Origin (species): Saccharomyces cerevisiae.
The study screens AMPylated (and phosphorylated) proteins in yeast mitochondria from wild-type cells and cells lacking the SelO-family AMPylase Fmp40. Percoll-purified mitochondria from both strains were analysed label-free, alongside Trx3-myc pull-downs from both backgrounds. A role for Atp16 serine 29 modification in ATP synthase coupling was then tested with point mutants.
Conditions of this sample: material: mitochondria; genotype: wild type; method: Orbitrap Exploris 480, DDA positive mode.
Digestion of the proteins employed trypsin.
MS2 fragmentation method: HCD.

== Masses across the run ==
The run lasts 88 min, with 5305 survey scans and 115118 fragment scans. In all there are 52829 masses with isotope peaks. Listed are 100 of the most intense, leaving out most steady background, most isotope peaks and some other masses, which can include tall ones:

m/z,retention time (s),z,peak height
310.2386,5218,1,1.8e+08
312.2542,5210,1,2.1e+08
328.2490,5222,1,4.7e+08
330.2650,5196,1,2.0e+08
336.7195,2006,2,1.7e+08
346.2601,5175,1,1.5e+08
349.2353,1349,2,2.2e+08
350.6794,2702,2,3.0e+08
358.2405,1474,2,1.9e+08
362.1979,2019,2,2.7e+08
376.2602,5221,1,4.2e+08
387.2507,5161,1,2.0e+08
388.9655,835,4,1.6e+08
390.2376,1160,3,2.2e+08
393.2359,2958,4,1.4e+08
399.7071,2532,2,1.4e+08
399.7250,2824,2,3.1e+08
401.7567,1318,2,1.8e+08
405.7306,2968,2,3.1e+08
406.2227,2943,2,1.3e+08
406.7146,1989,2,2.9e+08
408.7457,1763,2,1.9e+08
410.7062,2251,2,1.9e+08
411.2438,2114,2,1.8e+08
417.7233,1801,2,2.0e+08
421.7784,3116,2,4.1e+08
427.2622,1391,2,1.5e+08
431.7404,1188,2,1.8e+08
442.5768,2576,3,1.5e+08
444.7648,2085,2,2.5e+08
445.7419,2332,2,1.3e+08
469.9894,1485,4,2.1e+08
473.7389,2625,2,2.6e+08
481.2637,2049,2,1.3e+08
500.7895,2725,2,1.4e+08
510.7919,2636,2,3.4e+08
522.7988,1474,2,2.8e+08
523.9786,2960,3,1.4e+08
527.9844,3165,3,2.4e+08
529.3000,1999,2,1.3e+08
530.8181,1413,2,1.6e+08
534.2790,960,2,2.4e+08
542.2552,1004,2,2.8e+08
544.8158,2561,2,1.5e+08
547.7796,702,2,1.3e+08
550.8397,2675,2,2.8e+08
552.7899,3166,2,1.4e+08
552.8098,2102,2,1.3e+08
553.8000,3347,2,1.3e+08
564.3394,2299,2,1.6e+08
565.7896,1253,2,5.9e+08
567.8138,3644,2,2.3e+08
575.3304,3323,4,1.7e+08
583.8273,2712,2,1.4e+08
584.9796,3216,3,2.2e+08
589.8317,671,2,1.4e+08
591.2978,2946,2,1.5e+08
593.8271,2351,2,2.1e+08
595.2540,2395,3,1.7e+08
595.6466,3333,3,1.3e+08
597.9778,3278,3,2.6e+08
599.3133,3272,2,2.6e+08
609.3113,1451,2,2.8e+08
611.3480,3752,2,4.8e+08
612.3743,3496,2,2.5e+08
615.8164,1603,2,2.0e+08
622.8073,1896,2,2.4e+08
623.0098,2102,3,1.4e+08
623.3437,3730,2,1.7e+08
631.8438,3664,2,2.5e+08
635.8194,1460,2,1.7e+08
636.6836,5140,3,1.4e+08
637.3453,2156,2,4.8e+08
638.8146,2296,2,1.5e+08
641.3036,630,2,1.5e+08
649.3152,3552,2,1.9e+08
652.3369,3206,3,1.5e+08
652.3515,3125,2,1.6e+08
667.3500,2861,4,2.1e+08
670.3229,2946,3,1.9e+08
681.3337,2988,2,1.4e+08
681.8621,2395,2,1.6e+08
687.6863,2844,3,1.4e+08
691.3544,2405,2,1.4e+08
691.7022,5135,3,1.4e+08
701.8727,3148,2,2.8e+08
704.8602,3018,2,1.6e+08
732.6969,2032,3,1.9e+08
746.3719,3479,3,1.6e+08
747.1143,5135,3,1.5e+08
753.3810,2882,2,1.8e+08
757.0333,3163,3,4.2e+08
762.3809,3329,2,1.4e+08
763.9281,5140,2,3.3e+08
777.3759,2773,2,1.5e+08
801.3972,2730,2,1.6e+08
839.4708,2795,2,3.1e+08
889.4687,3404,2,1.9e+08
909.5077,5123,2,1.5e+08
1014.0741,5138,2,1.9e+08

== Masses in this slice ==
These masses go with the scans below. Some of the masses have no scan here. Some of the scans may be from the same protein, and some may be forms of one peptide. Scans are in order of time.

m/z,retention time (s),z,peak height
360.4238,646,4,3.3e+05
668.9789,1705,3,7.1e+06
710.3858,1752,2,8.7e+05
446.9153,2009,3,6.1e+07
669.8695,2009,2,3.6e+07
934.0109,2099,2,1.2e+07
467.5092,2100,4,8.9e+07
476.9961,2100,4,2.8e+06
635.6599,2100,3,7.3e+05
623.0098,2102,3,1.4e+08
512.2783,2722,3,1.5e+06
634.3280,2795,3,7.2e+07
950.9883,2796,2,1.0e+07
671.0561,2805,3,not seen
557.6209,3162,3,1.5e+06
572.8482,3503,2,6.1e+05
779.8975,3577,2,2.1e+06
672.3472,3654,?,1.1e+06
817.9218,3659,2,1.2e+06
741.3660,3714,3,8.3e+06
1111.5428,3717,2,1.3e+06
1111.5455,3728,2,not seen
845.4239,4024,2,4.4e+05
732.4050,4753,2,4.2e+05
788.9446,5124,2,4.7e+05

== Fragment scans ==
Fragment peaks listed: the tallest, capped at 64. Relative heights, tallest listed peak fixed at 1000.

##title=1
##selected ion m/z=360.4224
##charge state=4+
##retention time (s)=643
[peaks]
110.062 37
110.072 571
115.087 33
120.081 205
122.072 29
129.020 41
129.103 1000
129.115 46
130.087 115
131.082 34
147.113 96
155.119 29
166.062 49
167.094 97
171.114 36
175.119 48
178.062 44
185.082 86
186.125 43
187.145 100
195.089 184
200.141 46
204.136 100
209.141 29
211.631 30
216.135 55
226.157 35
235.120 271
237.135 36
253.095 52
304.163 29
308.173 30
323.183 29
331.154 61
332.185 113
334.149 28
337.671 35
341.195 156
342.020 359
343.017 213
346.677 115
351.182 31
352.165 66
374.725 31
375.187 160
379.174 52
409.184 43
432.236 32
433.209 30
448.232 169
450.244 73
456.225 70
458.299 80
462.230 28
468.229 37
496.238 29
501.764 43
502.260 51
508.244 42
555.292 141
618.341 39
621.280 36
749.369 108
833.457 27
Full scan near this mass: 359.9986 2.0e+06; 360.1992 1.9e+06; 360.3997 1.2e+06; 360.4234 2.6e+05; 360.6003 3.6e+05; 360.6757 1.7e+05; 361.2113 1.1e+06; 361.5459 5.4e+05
Best match: IFENHDIHEER
P(correct): 80%
From: Acetyl-CoA carboxylase, mitochondrial (HFA1, P32874), if the peptide is right
Fragment matches:
* 110.072 = immonium H
* 120.081 = immonium F
* 129.115 = immonium R
* 175.119 = y1+
* 304.163 = y2+
* 379.174 = b9+++
* 433.209 = y3+
* 468.229 = y7++

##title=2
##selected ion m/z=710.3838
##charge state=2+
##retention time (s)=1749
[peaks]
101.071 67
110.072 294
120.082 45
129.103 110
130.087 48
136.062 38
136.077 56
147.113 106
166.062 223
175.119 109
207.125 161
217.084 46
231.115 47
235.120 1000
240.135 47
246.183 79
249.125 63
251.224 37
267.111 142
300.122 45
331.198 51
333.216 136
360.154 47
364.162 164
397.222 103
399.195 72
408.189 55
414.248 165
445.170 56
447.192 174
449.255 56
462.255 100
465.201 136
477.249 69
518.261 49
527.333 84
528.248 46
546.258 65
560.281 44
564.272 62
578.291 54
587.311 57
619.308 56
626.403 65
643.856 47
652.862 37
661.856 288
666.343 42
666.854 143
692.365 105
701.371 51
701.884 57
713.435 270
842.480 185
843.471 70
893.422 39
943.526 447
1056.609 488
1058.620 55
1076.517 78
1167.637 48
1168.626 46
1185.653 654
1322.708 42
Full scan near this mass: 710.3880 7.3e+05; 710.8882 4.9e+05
Best match: PHELTESVLPAAR
P(correct): 99%
From: Cytochrome b-c1 complex subunit 2, mitochondrial (QCR2, P07257)
Fragment matches:
* 110.072 = immonium H
* 175.119 = y1+
* 207.125 = a2+
* 217.084 = internal ES
* 235.120 = b2+
* 240.135 = internal PAA
* 267.111 = internal HE
* 364.162 = b3+
* 397.222 = y4-NH3+
* 414.248 = y4+
* 449.255 = a4+
* 477.249 = b4+
* 527.333 = y5+
* 560.281 = b5-H2O+
* 578.291 = b5+
* 626.403 = y6+
* 652.862 = y12-H2O++
* 661.856 = y12++
* 701.371 = p-H2O++
* 701.884 = p-NH3++
* 713.435 = y7+
* 842.480 = y8+
* 943.526 = y9+
* 1056.609 = y10+
* 1167.637 = y11-H2O+
* 1168.626 = y11-NH3+
* 1185.653 = y11+
* 1322.708 = y12+

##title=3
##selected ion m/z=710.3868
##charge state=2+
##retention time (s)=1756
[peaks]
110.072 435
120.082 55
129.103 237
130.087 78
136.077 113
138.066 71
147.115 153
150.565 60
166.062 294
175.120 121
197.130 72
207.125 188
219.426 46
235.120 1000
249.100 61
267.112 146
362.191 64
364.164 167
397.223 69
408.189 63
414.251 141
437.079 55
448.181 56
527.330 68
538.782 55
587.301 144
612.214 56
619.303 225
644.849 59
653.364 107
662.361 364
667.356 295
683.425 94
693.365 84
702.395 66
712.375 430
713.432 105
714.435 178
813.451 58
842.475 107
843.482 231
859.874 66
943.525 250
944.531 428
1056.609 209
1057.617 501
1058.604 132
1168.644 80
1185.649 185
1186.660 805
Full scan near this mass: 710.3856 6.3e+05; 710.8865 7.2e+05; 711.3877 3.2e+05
The same precursor as scan 2 and at about the same time. The peaks in common include that scan's y1+, y4+, y5+, y7+, y8+, y9+, y10+ and y11+.
Best match: PHELTESVLPAAR
P(correct): 99%
From: Cytochrome b-c1 complex subunit 2, mitochondrial (QCR2, P07257)
Fragment matches:
* 110.072 = immonium H
* 175.120 = y1+
* 207.125 = a2+
* 235.120 = b2+
* 364.164 = b3+
* 397.223 = y4-NH3+
* 414.251 = y4+
* 527.330 = y5+
* 713.432 = y7+
* 842.475 = y8+
* 943.525 = y9+
* 1056.609 = y10+
* 1185.649 = y11+

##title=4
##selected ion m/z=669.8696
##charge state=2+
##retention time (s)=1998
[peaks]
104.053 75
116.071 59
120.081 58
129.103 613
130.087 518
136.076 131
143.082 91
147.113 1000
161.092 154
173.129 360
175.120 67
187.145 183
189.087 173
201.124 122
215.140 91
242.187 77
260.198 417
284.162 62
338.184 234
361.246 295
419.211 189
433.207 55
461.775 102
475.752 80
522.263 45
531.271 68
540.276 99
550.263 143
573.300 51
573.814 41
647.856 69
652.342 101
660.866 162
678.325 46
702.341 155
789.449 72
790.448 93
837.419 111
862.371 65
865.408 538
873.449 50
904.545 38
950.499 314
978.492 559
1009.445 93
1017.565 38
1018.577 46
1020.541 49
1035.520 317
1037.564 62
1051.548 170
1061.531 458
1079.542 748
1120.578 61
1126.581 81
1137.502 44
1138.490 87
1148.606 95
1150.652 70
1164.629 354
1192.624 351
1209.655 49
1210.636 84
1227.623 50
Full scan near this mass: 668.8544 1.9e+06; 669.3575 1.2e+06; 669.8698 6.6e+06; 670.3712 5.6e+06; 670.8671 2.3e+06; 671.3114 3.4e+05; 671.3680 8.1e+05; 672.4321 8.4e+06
Best match: STLDREYITLK
P(correct): 99%
From: Cytochrome b-c1 complex subunit 2, mitochondrial (QCR2, P07257)
Fragment matches:
* 129.103 = y1-H2O+
* 130.087 = y1-NH3+
* 136.076 = immonium Y
* 147.113 = y1+
* 161.092 = a2+
* 187.145 = internal TL-CO
* 189.087 = b2+
* 215.140 = internal TL
* 242.187 = y2-H2O+
* 260.198 = y2+
* 284.162 = b3-H2O+
* 361.246 = y3+
* 433.207 = b7++
* 461.775 = y7++
* 531.271 = b9-H2O++
* 540.276 = b9++
* 573.300 = b5+
* 660.866 = p-H2O++
* 702.341 = b6+
* 865.408 = b7+
* 950.499 = a8+
* 978.492 = b8+
* 1020.541 = y8-NH3+
* 1037.564 = y8+
* 1051.548 = a9+
* 1061.531 = b9-H2O+
* 1079.542 = b9+
* 1150.652 = y9+
* 1164.629 = a10+
* 1192.624 = b10+

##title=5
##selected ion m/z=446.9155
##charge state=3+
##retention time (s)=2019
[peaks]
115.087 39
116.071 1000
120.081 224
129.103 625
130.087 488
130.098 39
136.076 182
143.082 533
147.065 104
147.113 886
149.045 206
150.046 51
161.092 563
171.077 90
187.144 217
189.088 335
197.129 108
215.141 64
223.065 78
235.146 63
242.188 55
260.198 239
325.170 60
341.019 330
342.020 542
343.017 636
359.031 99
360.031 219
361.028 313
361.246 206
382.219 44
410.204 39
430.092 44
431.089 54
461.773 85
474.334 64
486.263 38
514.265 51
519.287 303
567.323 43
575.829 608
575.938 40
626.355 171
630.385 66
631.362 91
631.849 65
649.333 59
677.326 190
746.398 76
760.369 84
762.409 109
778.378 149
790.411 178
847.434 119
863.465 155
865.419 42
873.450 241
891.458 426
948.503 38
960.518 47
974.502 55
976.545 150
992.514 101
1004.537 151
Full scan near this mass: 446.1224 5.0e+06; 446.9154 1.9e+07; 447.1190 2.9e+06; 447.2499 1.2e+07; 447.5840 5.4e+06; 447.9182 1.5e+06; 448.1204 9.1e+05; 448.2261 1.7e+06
Same neutral mass as scan 4, in a different charge state and at about the same time. Recurring here: scan 4's b2+, y1+, y2+, y3+ and y7++.
Best match: STLDREYITLK
P(correct): 99%
From: Cytochrome b-c1 complex subunit 2, mitochondrial (QCR2, P07257)
Fragment matches:
* 129.103 = y1-H2O+
* 130.087 = y1-NH3+
* 136.076 = immonium Y
* 147.113 = y1+
* 161.092 = a2+
* 171.077 = b2-H2O+
* 189.088 = b2+
* 242.188 = y2-H2O+
* 260.198 = y2+
* 361.246 = y3+
* 461.773 = y7++
* 474.334 = y4+
* 514.265 = internal LDRE
* 519.287 = y8++
* 575.829 = y9++
* 626.355 = y10++

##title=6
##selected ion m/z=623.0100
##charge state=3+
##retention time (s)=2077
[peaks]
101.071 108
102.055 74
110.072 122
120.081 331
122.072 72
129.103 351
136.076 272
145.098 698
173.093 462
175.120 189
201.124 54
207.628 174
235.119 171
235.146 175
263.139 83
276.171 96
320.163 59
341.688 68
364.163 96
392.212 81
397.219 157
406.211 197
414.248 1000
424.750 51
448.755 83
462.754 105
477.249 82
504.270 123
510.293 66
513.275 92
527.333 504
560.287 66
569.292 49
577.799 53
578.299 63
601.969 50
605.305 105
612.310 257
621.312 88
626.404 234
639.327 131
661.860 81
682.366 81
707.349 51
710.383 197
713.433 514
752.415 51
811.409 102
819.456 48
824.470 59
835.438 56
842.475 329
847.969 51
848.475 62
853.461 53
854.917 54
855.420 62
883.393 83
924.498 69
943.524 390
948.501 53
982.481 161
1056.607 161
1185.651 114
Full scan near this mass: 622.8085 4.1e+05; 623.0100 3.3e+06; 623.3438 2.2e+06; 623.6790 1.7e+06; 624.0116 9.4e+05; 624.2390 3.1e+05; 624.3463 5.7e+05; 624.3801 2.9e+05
Relative to scan 3, the neutral mass is about 447.25 Da heavier. The peaks in common include that scan's y1+, y4+, y5+, y7+, y8+, y9+, y10+ and y11+. Shifted by that mass: that scan's b2+ to 682.366 (b6+ here), b3+ to 811.409 (b7+ here).
Best match: TAFKPHELTESVLPAAR
P(correct): 99%
From: Cytochrome b-c1 complex subunit 2, mitochondrial (QCR2, P07257)
Fragment matches:
* 102.055 = immonium E
* 110.072 = immonium H
* 120.081 = immonium F
* 145.098 = a2+
* 173.093 = b2+
* 175.120 = y1+
* 207.628 = y4++
* 235.119 = internal PH
* 276.171 = internal FK
* 320.163 = b3+
* 341.688 = b6++
* 364.163 = internal PHE
* 397.219 = y4-NH3+
* 406.211 = b7++
* 414.248 = y4+
* 462.754 = b8++
* 477.249 = internal PHEL
* 504.270 = b9-H2O++
* 513.275 = b9++
* 527.333 = y5+
* 569.292 = b10-NH3++
* 577.799 = b10++
* 578.299 = internal PHELT
* 612.310 = b11-H2O++
* 621.312 = b11++
* 626.404 = y6+
* 661.860 = y12++
* 682.366 = b6+
* 710.383 = y13++
* 713.433 = y7+
* 811.409 = b7+
* 824.470 = y8-H2O+
* 842.475 = y8+
* 847.969 = y15++
* 848.475 = y15++ isotope
* 924.498 = b8+
* 943.524 = y9+
* 1056.607 = y10+
* 1185.651 = y11+

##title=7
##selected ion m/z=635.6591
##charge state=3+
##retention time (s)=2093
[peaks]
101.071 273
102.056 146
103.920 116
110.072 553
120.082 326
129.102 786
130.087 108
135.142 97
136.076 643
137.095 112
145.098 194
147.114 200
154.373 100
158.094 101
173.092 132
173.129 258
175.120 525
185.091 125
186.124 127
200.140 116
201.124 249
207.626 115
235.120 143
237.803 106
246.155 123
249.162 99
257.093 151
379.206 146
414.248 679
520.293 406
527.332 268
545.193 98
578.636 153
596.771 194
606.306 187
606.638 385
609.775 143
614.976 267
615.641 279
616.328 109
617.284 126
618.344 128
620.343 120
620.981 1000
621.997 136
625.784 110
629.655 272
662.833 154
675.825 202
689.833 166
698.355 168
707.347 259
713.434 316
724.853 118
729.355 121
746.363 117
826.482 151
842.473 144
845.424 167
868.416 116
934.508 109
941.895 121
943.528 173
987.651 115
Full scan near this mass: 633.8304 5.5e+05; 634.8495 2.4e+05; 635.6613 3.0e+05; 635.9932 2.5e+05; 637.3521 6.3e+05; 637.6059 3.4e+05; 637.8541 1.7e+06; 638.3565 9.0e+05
Compared with scan 6, this peptide measures about 37.95 Da heavier. Recurring here: scan 6's b2+, y1+, y4+, y4++, y5+, y7+, y8+ and y9+. Shifted by that mass, divided by the ion's charge: scan 6's b10++ to 596.771, y13++ to 729.355.
Best match: TAFKPHELTESVLPAAR with a calcium ion in place of two protons (+37.947 Da) (unlocalised)
P(correct): 90%
From: Cytochrome b-c1 complex subunit 2, mitochondrial (QCR2, P07257)
Fragment matches:
* 102.056 = immonium E
* 110.072 = immonium H
* 120.082 = immonium F
* 145.098 = a2+
* 158.094 = y1-NH3+
* 173.092 = b2+
* 175.120 = y1+
* 207.626 = y4++
* 246.155 = y2+
* 414.248 = y4+
* 520.293 = y10-NH3++
* 527.332 = y5+
* 596.771 = b10++
* 629.655 = p-H2O+++
* 713.434 = y7+
* 729.355 = y13++
* 746.363 = b13++
* 842.473 = y8+
* 943.528 = y9+

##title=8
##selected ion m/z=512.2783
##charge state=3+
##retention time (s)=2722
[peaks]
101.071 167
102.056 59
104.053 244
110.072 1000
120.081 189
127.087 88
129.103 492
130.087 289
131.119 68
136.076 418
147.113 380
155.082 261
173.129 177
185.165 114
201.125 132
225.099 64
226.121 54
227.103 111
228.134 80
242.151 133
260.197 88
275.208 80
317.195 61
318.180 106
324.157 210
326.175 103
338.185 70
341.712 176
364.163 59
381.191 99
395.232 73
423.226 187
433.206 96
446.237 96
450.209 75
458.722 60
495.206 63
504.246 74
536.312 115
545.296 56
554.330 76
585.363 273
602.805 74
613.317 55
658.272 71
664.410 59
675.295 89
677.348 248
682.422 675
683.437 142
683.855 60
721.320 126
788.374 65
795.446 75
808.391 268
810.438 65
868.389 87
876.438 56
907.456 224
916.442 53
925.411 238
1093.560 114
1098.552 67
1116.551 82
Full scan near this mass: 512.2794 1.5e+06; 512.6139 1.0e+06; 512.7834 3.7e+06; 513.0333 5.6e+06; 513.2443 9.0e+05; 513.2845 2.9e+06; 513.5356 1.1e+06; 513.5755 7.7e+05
Best match: LSLQSVVMGSEEKK
P(correct): 99%
From: Small ribosomal subunit protein mS46 (RSM28, Q03430)
Fragment matches:
* 101.071 = immonium Q
* 102.056 = immonium E
* 104.053 = immonium M
* 129.103 = y1-H2O+
* 130.087 = y1-NH3+
* 147.113 = y1+
* 173.129 = a2+
* 201.125 = b2+
* 275.208 = y2+
* 602.805 = y11-NH3++
* 677.348 = y6+
* 808.391 = y7+
* 907.456 = y8+
* 1093.560 = y10+
Looks chimeric with: KDHMYLQLSHLPPEVLK/4 at m/z 512.78, with y2+ 260.197, b3+ 381.191, y5+ 585.363, b5+ 675.295, b6+ 788.374, b7+ 916.442, b9+ 1116.551

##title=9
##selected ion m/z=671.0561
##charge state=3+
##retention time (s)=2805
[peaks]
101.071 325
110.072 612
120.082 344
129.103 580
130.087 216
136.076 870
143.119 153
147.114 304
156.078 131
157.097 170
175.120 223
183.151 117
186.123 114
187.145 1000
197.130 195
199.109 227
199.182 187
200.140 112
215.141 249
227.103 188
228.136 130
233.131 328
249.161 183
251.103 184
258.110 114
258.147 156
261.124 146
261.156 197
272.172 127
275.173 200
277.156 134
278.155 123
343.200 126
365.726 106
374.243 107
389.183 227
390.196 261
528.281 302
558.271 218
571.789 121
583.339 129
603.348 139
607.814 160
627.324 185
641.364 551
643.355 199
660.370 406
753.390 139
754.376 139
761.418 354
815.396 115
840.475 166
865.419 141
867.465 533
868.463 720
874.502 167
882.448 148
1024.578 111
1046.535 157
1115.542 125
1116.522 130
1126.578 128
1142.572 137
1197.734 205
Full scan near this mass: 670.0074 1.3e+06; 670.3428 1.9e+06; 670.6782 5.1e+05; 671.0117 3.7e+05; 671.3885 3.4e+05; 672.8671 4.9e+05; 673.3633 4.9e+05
Best match: TIQVEDKPIILTGASAINK
P(correct): 99%
From: Acetyl-CoA carboxylase, mitochondrial (HFA1, P32874)
Fragment matches:
* 101.071 = immonium Q
* 129.103 = y1-H2O+
* 130.087 = y1-NH3+
* 147.114 = y1+
* 187.145 = a2+
* 197.130 = b2-H2O+
* 215.141 = b2+
* 258.147 = y5-NH3++
* 261.156 = y2+
* 343.200 = b3+
* 374.243 = y3+
* 603.348 = y6+
* 643.355 = y7-NH3+
* 660.370 = y7+
* 761.418 = y8+
* 874.502 = y9+
* 1024.578 = b9+
* 1197.734 = y12+

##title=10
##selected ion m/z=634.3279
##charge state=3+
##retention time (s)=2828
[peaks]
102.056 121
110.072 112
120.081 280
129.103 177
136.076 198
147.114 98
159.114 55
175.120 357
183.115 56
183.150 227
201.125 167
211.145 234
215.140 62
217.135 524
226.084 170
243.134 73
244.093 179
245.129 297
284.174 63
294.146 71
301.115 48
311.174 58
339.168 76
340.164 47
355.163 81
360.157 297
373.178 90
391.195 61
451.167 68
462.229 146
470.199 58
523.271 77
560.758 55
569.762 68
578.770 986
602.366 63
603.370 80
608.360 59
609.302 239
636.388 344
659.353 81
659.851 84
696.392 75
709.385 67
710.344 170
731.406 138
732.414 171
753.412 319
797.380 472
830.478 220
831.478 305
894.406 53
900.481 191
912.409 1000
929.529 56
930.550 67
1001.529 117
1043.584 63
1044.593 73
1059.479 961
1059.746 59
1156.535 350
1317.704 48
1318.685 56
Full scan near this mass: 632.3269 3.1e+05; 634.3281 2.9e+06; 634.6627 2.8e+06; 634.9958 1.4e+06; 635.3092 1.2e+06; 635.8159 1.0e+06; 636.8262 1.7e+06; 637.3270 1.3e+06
Best match: ENLEVSGENVVEADLKR
P(correct): 90%
From: Cytochrome b-c1 complex subunit 2, mitochondrial (QCR2, P07257)
Fragment matches:
* 102.056 = a1+
* 175.120 = y1+
* 226.084 = b2-H2O+
* 244.093 = b2+
* 339.168 = b3-H2O+
* 602.366 = y5+
* 731.406 = y6+
* 830.478 = y7+
* 929.529 = y8+
* 1043.584 = y9+
* 1044.593 = y9+ isotope
Looks chimeric with: IPFDSTFATDR/2 at m/z 635.31, with b2+ 211.145, y3+ 391.195, y4+ 462.229, y5+ 609.302, y6+ 710.344, y7+ 797.380, y8+ 912.409, y9+ 1059.479, y10+ 1156.535

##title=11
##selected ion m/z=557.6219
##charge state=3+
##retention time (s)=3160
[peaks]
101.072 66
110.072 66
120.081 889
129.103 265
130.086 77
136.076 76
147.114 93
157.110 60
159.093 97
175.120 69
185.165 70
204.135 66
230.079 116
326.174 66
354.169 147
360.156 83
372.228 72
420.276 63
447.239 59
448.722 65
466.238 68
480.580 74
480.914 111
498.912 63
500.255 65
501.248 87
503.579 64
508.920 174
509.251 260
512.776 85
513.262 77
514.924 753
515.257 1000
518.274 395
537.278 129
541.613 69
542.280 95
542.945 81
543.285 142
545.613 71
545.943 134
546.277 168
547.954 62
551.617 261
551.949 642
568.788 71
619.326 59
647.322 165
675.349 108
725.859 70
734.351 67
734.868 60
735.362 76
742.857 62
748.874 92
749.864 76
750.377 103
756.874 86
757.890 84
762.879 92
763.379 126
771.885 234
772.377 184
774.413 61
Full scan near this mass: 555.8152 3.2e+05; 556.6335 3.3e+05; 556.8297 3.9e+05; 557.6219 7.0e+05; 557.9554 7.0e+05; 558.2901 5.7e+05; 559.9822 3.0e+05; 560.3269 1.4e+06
Best match: unidentified

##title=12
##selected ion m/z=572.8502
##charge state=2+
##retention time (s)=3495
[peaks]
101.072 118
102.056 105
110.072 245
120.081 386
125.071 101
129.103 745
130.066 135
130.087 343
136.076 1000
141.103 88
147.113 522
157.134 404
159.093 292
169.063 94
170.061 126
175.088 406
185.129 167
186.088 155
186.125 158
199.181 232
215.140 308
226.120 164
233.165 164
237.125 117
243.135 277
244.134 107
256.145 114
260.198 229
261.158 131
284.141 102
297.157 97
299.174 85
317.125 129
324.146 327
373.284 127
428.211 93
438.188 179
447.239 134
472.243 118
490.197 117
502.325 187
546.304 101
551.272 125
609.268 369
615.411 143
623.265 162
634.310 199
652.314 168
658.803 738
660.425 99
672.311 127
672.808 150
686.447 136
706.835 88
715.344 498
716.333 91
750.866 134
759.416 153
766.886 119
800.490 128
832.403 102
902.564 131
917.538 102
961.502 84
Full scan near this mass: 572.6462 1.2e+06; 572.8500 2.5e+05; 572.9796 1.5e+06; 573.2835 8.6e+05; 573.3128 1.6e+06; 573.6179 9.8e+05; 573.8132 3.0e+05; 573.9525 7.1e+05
Best match: LEEIVSTILK
P(correct): 60%
From: Acetyl-CoA carboxylase, mitochondrial (HFA1, P32874), if the peptide is right
Fragment matches:
* 102.056 = immonium E
* 129.103 = y1-H2O+
* 130.087 = y1-NH3+
* 147.113 = y1+
* 215.140 = a2+
* 243.135 = b2+
* 260.198 = y2+
* 373.284 = y3+
* 660.425 = y6+
* 902.564 = y8+

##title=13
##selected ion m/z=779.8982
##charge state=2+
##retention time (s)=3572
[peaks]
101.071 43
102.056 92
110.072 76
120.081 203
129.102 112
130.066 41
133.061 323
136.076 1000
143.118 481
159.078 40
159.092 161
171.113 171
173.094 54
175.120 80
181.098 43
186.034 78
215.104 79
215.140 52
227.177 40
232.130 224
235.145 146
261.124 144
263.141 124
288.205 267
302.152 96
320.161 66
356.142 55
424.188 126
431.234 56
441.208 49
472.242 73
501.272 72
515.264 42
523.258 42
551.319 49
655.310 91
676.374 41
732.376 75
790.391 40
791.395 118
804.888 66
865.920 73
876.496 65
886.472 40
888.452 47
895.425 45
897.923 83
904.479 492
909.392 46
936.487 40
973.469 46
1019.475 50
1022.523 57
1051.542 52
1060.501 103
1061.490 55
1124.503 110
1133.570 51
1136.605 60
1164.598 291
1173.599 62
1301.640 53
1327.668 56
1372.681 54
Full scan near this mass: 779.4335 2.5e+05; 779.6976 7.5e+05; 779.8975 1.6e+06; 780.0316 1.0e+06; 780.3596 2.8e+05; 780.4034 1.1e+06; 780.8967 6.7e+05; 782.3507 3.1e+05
Best match: ATFLKDDLPYYVN
P(correct): 99%
From: Cytochrome b-c1 complex subunit 2, mitochondrial (QCR2, P07257)
Fragment matches:
* 120.081 = immonium F
* 133.061 = y1+
* 136.076 = immonium Y
* 173.094 = b2+
* 215.104 = y2-NH3+
* 232.130 = y2+
* 235.145 = internal YV-CO
* 261.124 = internal PY
* 263.141 = internal YV
* 302.152 = b3-H2O+
* 320.161 = b3+
* 424.188 = internal PYY
* 472.242 = internal LKDD
* 501.272 = b9++
* 523.258 = internal PYYV
* 655.310 = y5+
* 676.374 = b6+
* 791.395 = b7+
* 886.472 = b8-H2O+
* 904.479 = b8+
* 1136.605 = a10+
* 1164.598 = b10+
* 1327.668 = b11+

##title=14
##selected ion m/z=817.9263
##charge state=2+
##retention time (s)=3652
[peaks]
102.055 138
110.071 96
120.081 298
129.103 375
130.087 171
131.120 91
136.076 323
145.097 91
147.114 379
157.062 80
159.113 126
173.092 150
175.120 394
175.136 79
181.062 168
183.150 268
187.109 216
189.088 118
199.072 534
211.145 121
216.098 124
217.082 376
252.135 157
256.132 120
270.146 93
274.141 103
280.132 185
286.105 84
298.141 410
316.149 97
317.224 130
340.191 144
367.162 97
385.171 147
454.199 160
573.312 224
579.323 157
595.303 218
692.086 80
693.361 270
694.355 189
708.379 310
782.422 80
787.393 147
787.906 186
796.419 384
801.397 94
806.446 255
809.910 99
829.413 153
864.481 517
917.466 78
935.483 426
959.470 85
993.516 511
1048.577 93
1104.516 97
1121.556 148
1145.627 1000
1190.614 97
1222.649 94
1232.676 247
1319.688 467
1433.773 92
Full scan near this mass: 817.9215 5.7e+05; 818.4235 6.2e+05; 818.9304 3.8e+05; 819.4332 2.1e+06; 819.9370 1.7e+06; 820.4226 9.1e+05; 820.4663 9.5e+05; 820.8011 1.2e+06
Best match: ESVSSPIELNFDAVK
P(correct): 90%
From: Cytochrome b-c1 complex subunit 2, mitochondrial (QCR2, P07257)
Fragment matches:
* 102.055 = a1+
* 120.081 = immonium F
* 129.103 = y1-H2O+
* 130.087 = y1-NH3+
* 147.114 = y1+
* 159.113 = internal SV-CO
* 183.150 = internal PI-CO
* 187.109 = internal SV
* 189.088 = a2+
* 199.072 = b2-H2O+
* 211.145 = internal PI
* 217.082 = b2+
* 256.132 = internal SVS-H2O
* 274.141 = internal SVS
* 298.141 = b3-H2O+
* 316.149 = b3+
* 317.224 = y3+
* 340.191 = internal PIE
* 385.171 = b4-H2O+
* 573.312 = y10++
* 579.323 = y5+
* 693.361 = y6+
* 806.446 = y7+
* 829.413 = b8+
* 917.466 = y8-H2O+
* 935.483 = y8+
* 1048.577 = y9+
* 1145.627 = y10+
* 1232.676 = y11+
* 1319.688 = y12+

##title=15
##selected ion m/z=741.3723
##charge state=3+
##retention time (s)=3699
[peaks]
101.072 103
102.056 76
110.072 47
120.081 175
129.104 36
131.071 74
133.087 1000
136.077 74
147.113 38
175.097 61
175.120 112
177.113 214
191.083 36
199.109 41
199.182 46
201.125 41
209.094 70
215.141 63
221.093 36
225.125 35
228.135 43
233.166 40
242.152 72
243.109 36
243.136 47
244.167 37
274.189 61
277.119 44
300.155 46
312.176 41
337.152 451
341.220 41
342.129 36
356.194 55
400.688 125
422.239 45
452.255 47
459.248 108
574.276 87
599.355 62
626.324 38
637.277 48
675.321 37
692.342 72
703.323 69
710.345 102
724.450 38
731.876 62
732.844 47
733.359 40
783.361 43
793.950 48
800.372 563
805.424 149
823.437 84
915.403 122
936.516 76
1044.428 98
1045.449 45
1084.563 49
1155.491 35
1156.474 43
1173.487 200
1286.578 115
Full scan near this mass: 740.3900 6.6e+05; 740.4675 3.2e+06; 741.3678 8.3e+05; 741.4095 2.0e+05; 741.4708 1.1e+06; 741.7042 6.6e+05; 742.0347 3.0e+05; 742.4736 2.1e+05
Best match: EPQLQNLLIEEDPEDFHR
P(correct): 90%
From: Small ribosomal subunit protein mS46 (RSM28, Q03430)
Fragment matches:
* 101.072 = immonium Q
* 102.056 = a1+
* 110.072 = immonium H
* 120.081 = immonium F
* 175.120 = y1+
* 199.109 = a2+
* 209.094 = b2-H2O+
* 215.141 = internal IE-CO
* 225.125 = internal IE-H2O
* 228.135 = internal NL
* 242.152 = internal QL
* 243.109 = internal QN
* 243.136 = internal IE
* 312.176 = y2+
* 337.152 = b3-H2O+
* 341.220 = internal NLL
* 342.129 = internal EDP
* 356.194 = internal LQN
* 400.688 = y6++
* 459.248 = y3+
* 574.276 = y4+
* 692.342 = b6-H2O+
* 703.323 = y5+
* 710.345 = b6+
* 800.372 = y6+
* 805.424 = b7-H2O+
* 823.437 = b7+
* 915.403 = y7+
* 936.516 = b8+
* 1044.428 = y8+
* 1155.491 = y9-H2O+
* 1156.474 = y9-NH3+
* 1173.487 = y9+
* 1286.578 = y10+

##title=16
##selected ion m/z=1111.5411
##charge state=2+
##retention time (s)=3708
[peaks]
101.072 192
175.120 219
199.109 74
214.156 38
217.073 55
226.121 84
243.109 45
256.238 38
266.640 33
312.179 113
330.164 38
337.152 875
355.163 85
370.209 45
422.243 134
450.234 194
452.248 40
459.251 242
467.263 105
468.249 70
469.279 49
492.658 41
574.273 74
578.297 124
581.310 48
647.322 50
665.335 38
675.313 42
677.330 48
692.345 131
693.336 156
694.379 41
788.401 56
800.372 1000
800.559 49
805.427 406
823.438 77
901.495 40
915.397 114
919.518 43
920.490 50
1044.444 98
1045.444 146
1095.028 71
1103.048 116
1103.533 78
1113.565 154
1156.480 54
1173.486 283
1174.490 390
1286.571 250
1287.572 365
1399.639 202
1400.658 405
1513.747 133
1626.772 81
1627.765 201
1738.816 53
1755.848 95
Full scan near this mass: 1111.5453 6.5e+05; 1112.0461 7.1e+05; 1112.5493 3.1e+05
Same neutral mass as scan 15, at another charge and at about the same time. Shared peaks include scan 15's y2+, y3+, y4+, y6+, y7+, y8+, y9+ and y10+.
Best match: EPQLQNLLIEEDPEDFHR
P(correct): 99%
From: Small ribosomal subunit protein mS46 (RSM28, Q03430)
Fragment matches:
* 101.072 = immonium Q
* 175.120 = y1+
* 199.109 = a2+
* 226.121 = internal PQ
* 243.109 = internal QN
* 312.179 = y2+
* 337.152 = b3-H2O+
* 355.163 = b3+
* 370.209 = internal QLQ
* 450.234 = b4-H2O+
* 459.251 = y3+
* 467.263 = internal PQLQ
* 468.249 = b4+
* 469.279 = internal LQNL
* 574.273 = y4+
* 578.297 = b5-H2O+
* 581.310 = internal PQLQN
* 692.345 = b6-H2O+
* 800.372 = y6+
* 805.427 = b7-H2O+
* 823.438 = b7+
* 915.397 = y7+
* 1044.444 = y8+
* 1173.486 = y9+
* 1174.490 = y9+ isotope
* 1286.571 = y10+
* 1287.572 = y10+ isotope
* 1399.639 = y11+
* 1626.772 = y13+

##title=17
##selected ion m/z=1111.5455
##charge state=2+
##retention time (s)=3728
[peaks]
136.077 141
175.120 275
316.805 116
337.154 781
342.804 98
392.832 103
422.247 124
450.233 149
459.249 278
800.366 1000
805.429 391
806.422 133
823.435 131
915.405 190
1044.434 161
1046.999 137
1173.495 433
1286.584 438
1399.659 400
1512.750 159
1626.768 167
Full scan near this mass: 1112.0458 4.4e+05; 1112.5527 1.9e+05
Same precursor as scan 16 and at about the same time. Shared peaks include that scan's y3+, y6+, y7+, y8+, y9+, y10+, y11+ and y13+.
Best match: EPQLQNLLIEEDPEDFHR
P(correct): 99%
From: Small ribosomal subunit protein mS46 (RSM28, Q03430)
Fragment matches:
* 175.120 = y1+
* 337.154 = b3-H2O+
* 450.233 = b4-H2O+
* 459.249 = y3+
* 800.366 = y6+
* 805.429 = b7-H2O+
* 806.422 = b7-NH3+
* 823.435 = b7+
* 915.405 = y7+
* 1044.434 = y8+
* 1046.999 = y17++
* 1173.495 = y9+
* 1286.584 = y10+
* 1399.659 = y11+
* 1512.750 = y12+
* 1626.768 = y13+

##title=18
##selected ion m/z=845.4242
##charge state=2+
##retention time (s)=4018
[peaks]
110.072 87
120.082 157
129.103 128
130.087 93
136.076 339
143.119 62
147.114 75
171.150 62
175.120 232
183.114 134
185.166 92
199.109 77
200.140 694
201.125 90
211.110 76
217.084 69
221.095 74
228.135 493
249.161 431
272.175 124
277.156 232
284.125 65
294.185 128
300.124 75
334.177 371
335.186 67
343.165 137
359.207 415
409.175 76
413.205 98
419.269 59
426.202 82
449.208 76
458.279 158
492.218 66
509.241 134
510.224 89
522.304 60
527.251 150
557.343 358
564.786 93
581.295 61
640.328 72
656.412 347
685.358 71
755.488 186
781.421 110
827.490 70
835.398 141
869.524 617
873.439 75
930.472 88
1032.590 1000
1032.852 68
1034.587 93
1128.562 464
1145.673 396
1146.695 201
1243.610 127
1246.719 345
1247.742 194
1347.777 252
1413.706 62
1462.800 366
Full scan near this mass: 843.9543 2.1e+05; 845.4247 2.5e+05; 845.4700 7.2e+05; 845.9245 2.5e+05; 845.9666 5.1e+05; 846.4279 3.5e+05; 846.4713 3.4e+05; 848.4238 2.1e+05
Best match: LYGLDPTGTSYIDFK
P(correct): 99%
From: Acetyl-CoA carboxylase, mitochondrial (HFA1, P32874)
Fragment matches:
* 120.082 = immonium F
* 129.103 = y1-H2O+
* 130.087 = y1-NH3+
* 136.076 = immonium Y
* 147.114 = y1+
* 249.161 = a2+
* 277.156 = b2+
* 294.185 = y2+
* 334.177 = b3+
* 409.175 = internal GTSY
* 449.208 = internal YGLD
* 522.304 = y4+
* 564.786 = y10++
* 685.358 = y5+
* 873.439 = y7+
* 930.472 = y8+
* 1128.562 = y10+
* 1243.610 = y11+
* 1413.706 = y13+
Looks chimeric with: NLDTTLYNVVVVSPR/2 at m/z 845.47, with y1+ 175.120, b2+ 228.135, y2+ 272.175, b3+ 343.165, y3+ 359.207, y5+ 557.343, y6+ 656.412, y8+ 869.524, y9+ 1032.590, y10+ 1145.673, y11+ 1246.719, y12+ 1347.777, y13+ 1462.800

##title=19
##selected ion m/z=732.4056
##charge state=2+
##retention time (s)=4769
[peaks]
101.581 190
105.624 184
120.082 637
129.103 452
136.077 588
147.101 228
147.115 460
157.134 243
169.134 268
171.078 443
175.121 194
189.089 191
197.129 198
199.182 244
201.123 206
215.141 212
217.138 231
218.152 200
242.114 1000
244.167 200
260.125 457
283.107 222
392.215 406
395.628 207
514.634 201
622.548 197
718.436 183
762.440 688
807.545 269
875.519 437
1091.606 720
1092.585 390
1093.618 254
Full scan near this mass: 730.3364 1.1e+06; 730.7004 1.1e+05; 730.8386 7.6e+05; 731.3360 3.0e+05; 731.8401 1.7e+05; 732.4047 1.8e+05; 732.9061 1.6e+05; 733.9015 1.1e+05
Best match: TSALSELSGLISSAK
P(correct): 99%
From: Cytochrome b-c1 complex subunit 2, mitochondrial (QCR2, P07257)
Fragment matches:
* 129.103 = y1-H2O+
* 147.115 = y1+
* 171.078 = b2-H2O+
* 189.089 = b2+
* 201.123 = y2-NH3+
* 218.152 = y2+
* 242.114 = b3-H2O+
* 260.125 = b3+
* 392.215 = y4+
* 762.440 = y8+
* 875.519 = y9+
* 1091.606 = y11+

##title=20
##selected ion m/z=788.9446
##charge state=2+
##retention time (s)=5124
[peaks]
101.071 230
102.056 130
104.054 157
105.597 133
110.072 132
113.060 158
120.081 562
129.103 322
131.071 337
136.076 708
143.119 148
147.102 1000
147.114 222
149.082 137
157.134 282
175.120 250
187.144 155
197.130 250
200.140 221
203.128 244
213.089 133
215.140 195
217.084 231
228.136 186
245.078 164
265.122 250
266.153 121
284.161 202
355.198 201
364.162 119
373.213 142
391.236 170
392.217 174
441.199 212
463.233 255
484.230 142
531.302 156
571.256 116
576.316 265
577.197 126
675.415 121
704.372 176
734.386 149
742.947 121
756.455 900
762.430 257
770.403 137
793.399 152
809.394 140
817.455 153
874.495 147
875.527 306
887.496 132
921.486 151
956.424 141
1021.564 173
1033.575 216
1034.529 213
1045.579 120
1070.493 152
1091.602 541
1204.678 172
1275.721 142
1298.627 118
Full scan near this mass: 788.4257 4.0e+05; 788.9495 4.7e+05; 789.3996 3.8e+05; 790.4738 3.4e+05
Compared with scan 19, the neutral mass is about 113.08 Da heavier. The peaks in common include that scan's y1+, y4+, y8+, y9+ and y11+. Moved by the same mass: that scan's b3+ to 373.213 (b4+ here).
Best match: LTSALSELSGLISSAK
P(correct): 99%
From: Cytochrome b-c1 complex subunit 2, mitochondrial (QCR2, P07257)
Fragment matches:
* 102.056 = immonium E
* 129.103 = y1-H2O+
* 147.114 = y1+
* 187.144 = a2+
* 197.130 = b2-H2O+
* 200.140 = y2-H2O+
* 215.140 = b2+
* 284.161 = b3-H2O+
* 355.198 = b4-H2O+
* 373.213 = b4+
* 392.217 = y4+
* 675.415 = y7+
* 762.430 = y8+
* 875.527 = y9+
* 1091.602 = y11+
* 1204.678 = y12+
* 1275.721 = y13+

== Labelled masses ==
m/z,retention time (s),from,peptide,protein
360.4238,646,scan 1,IFENHDIHEER (uncertain),"HFA1, if the peptide is right"
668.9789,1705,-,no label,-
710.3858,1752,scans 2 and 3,PHELTESVLPAAR,QCR2
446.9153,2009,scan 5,STLDREYITLK,QCR2
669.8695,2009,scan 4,STLDREYITLK,QCR2
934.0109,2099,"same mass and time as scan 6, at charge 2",TAFKPHELTESVLPAAR,QCR2
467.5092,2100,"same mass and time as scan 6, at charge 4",TAFKPHELTESVLPAAR,QCR2
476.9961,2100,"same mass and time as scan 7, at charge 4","TAFKPHELTESVLPAAR plus a calcium ion in place of two protons (+37.947 Da), site not determined",QCR2
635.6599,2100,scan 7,TAFKPHELTESVLPAAR with a calcium ion in place of two protons (+37.947 Da); the site is not settled,QCR2
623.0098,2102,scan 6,TAFKPHELTESVLPAAR,QCR2
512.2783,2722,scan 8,LSLQSVVMGSEEKK,RSM28
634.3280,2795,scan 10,ENLEVSGENVVEADLKR,QCR2
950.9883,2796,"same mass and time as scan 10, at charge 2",ENLEVSGENVVEADLKR,QCR2
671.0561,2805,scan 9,TIQVEDKPIILTGASAINK,HFA1
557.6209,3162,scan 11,no label,-
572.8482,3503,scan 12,LEEIVSTILK (uncertain),"HFA1, if the peptide is right"
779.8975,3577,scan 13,ATFLKDDLPYYVN,QCR2
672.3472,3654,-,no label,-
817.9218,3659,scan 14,ESVSSPIELNFDAVK,QCR2
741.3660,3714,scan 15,EPQLQNLLIEEDPEDFHR,RSM28
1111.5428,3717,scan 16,EPQLQNLLIEEDPEDFHR,RSM28
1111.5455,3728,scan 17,EPQLQNLLIEEDPEDFHR,RSM28
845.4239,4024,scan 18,LYGLDPTGTSYIDFK,HFA1
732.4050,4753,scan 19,TSALSELSGLISSAK,QCR2
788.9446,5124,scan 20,LTSALSELSGLISSAK,QCR2

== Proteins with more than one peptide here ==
- Scans 2, 3, 4, 5, 6, 7, 10, 13, 14, 19 and 20: 8 peptides of Cytochrome b-c1 complex subunit 2, mitochondrial (QCR2, P07257). These scans cover residues 80-103, 112-128, 183-199, 260-275 and 330-344 of its 368 residues.
- Scans 8, 15, 16 and 17: 2 peptides of Small ribosomal subunit protein mS46 (RSM28, Q03430). These scans cover residues 275-292 and 331-344 of its 361 residues.
- Scans 9 and 18: 2 peptides of Acetyl-CoA carboxylase, mitochondrial (HFA1, P32874). These scans cover residues 497-511 and 1791-1809 of its 2273 residues. Scans 1 and 12 may belong here too.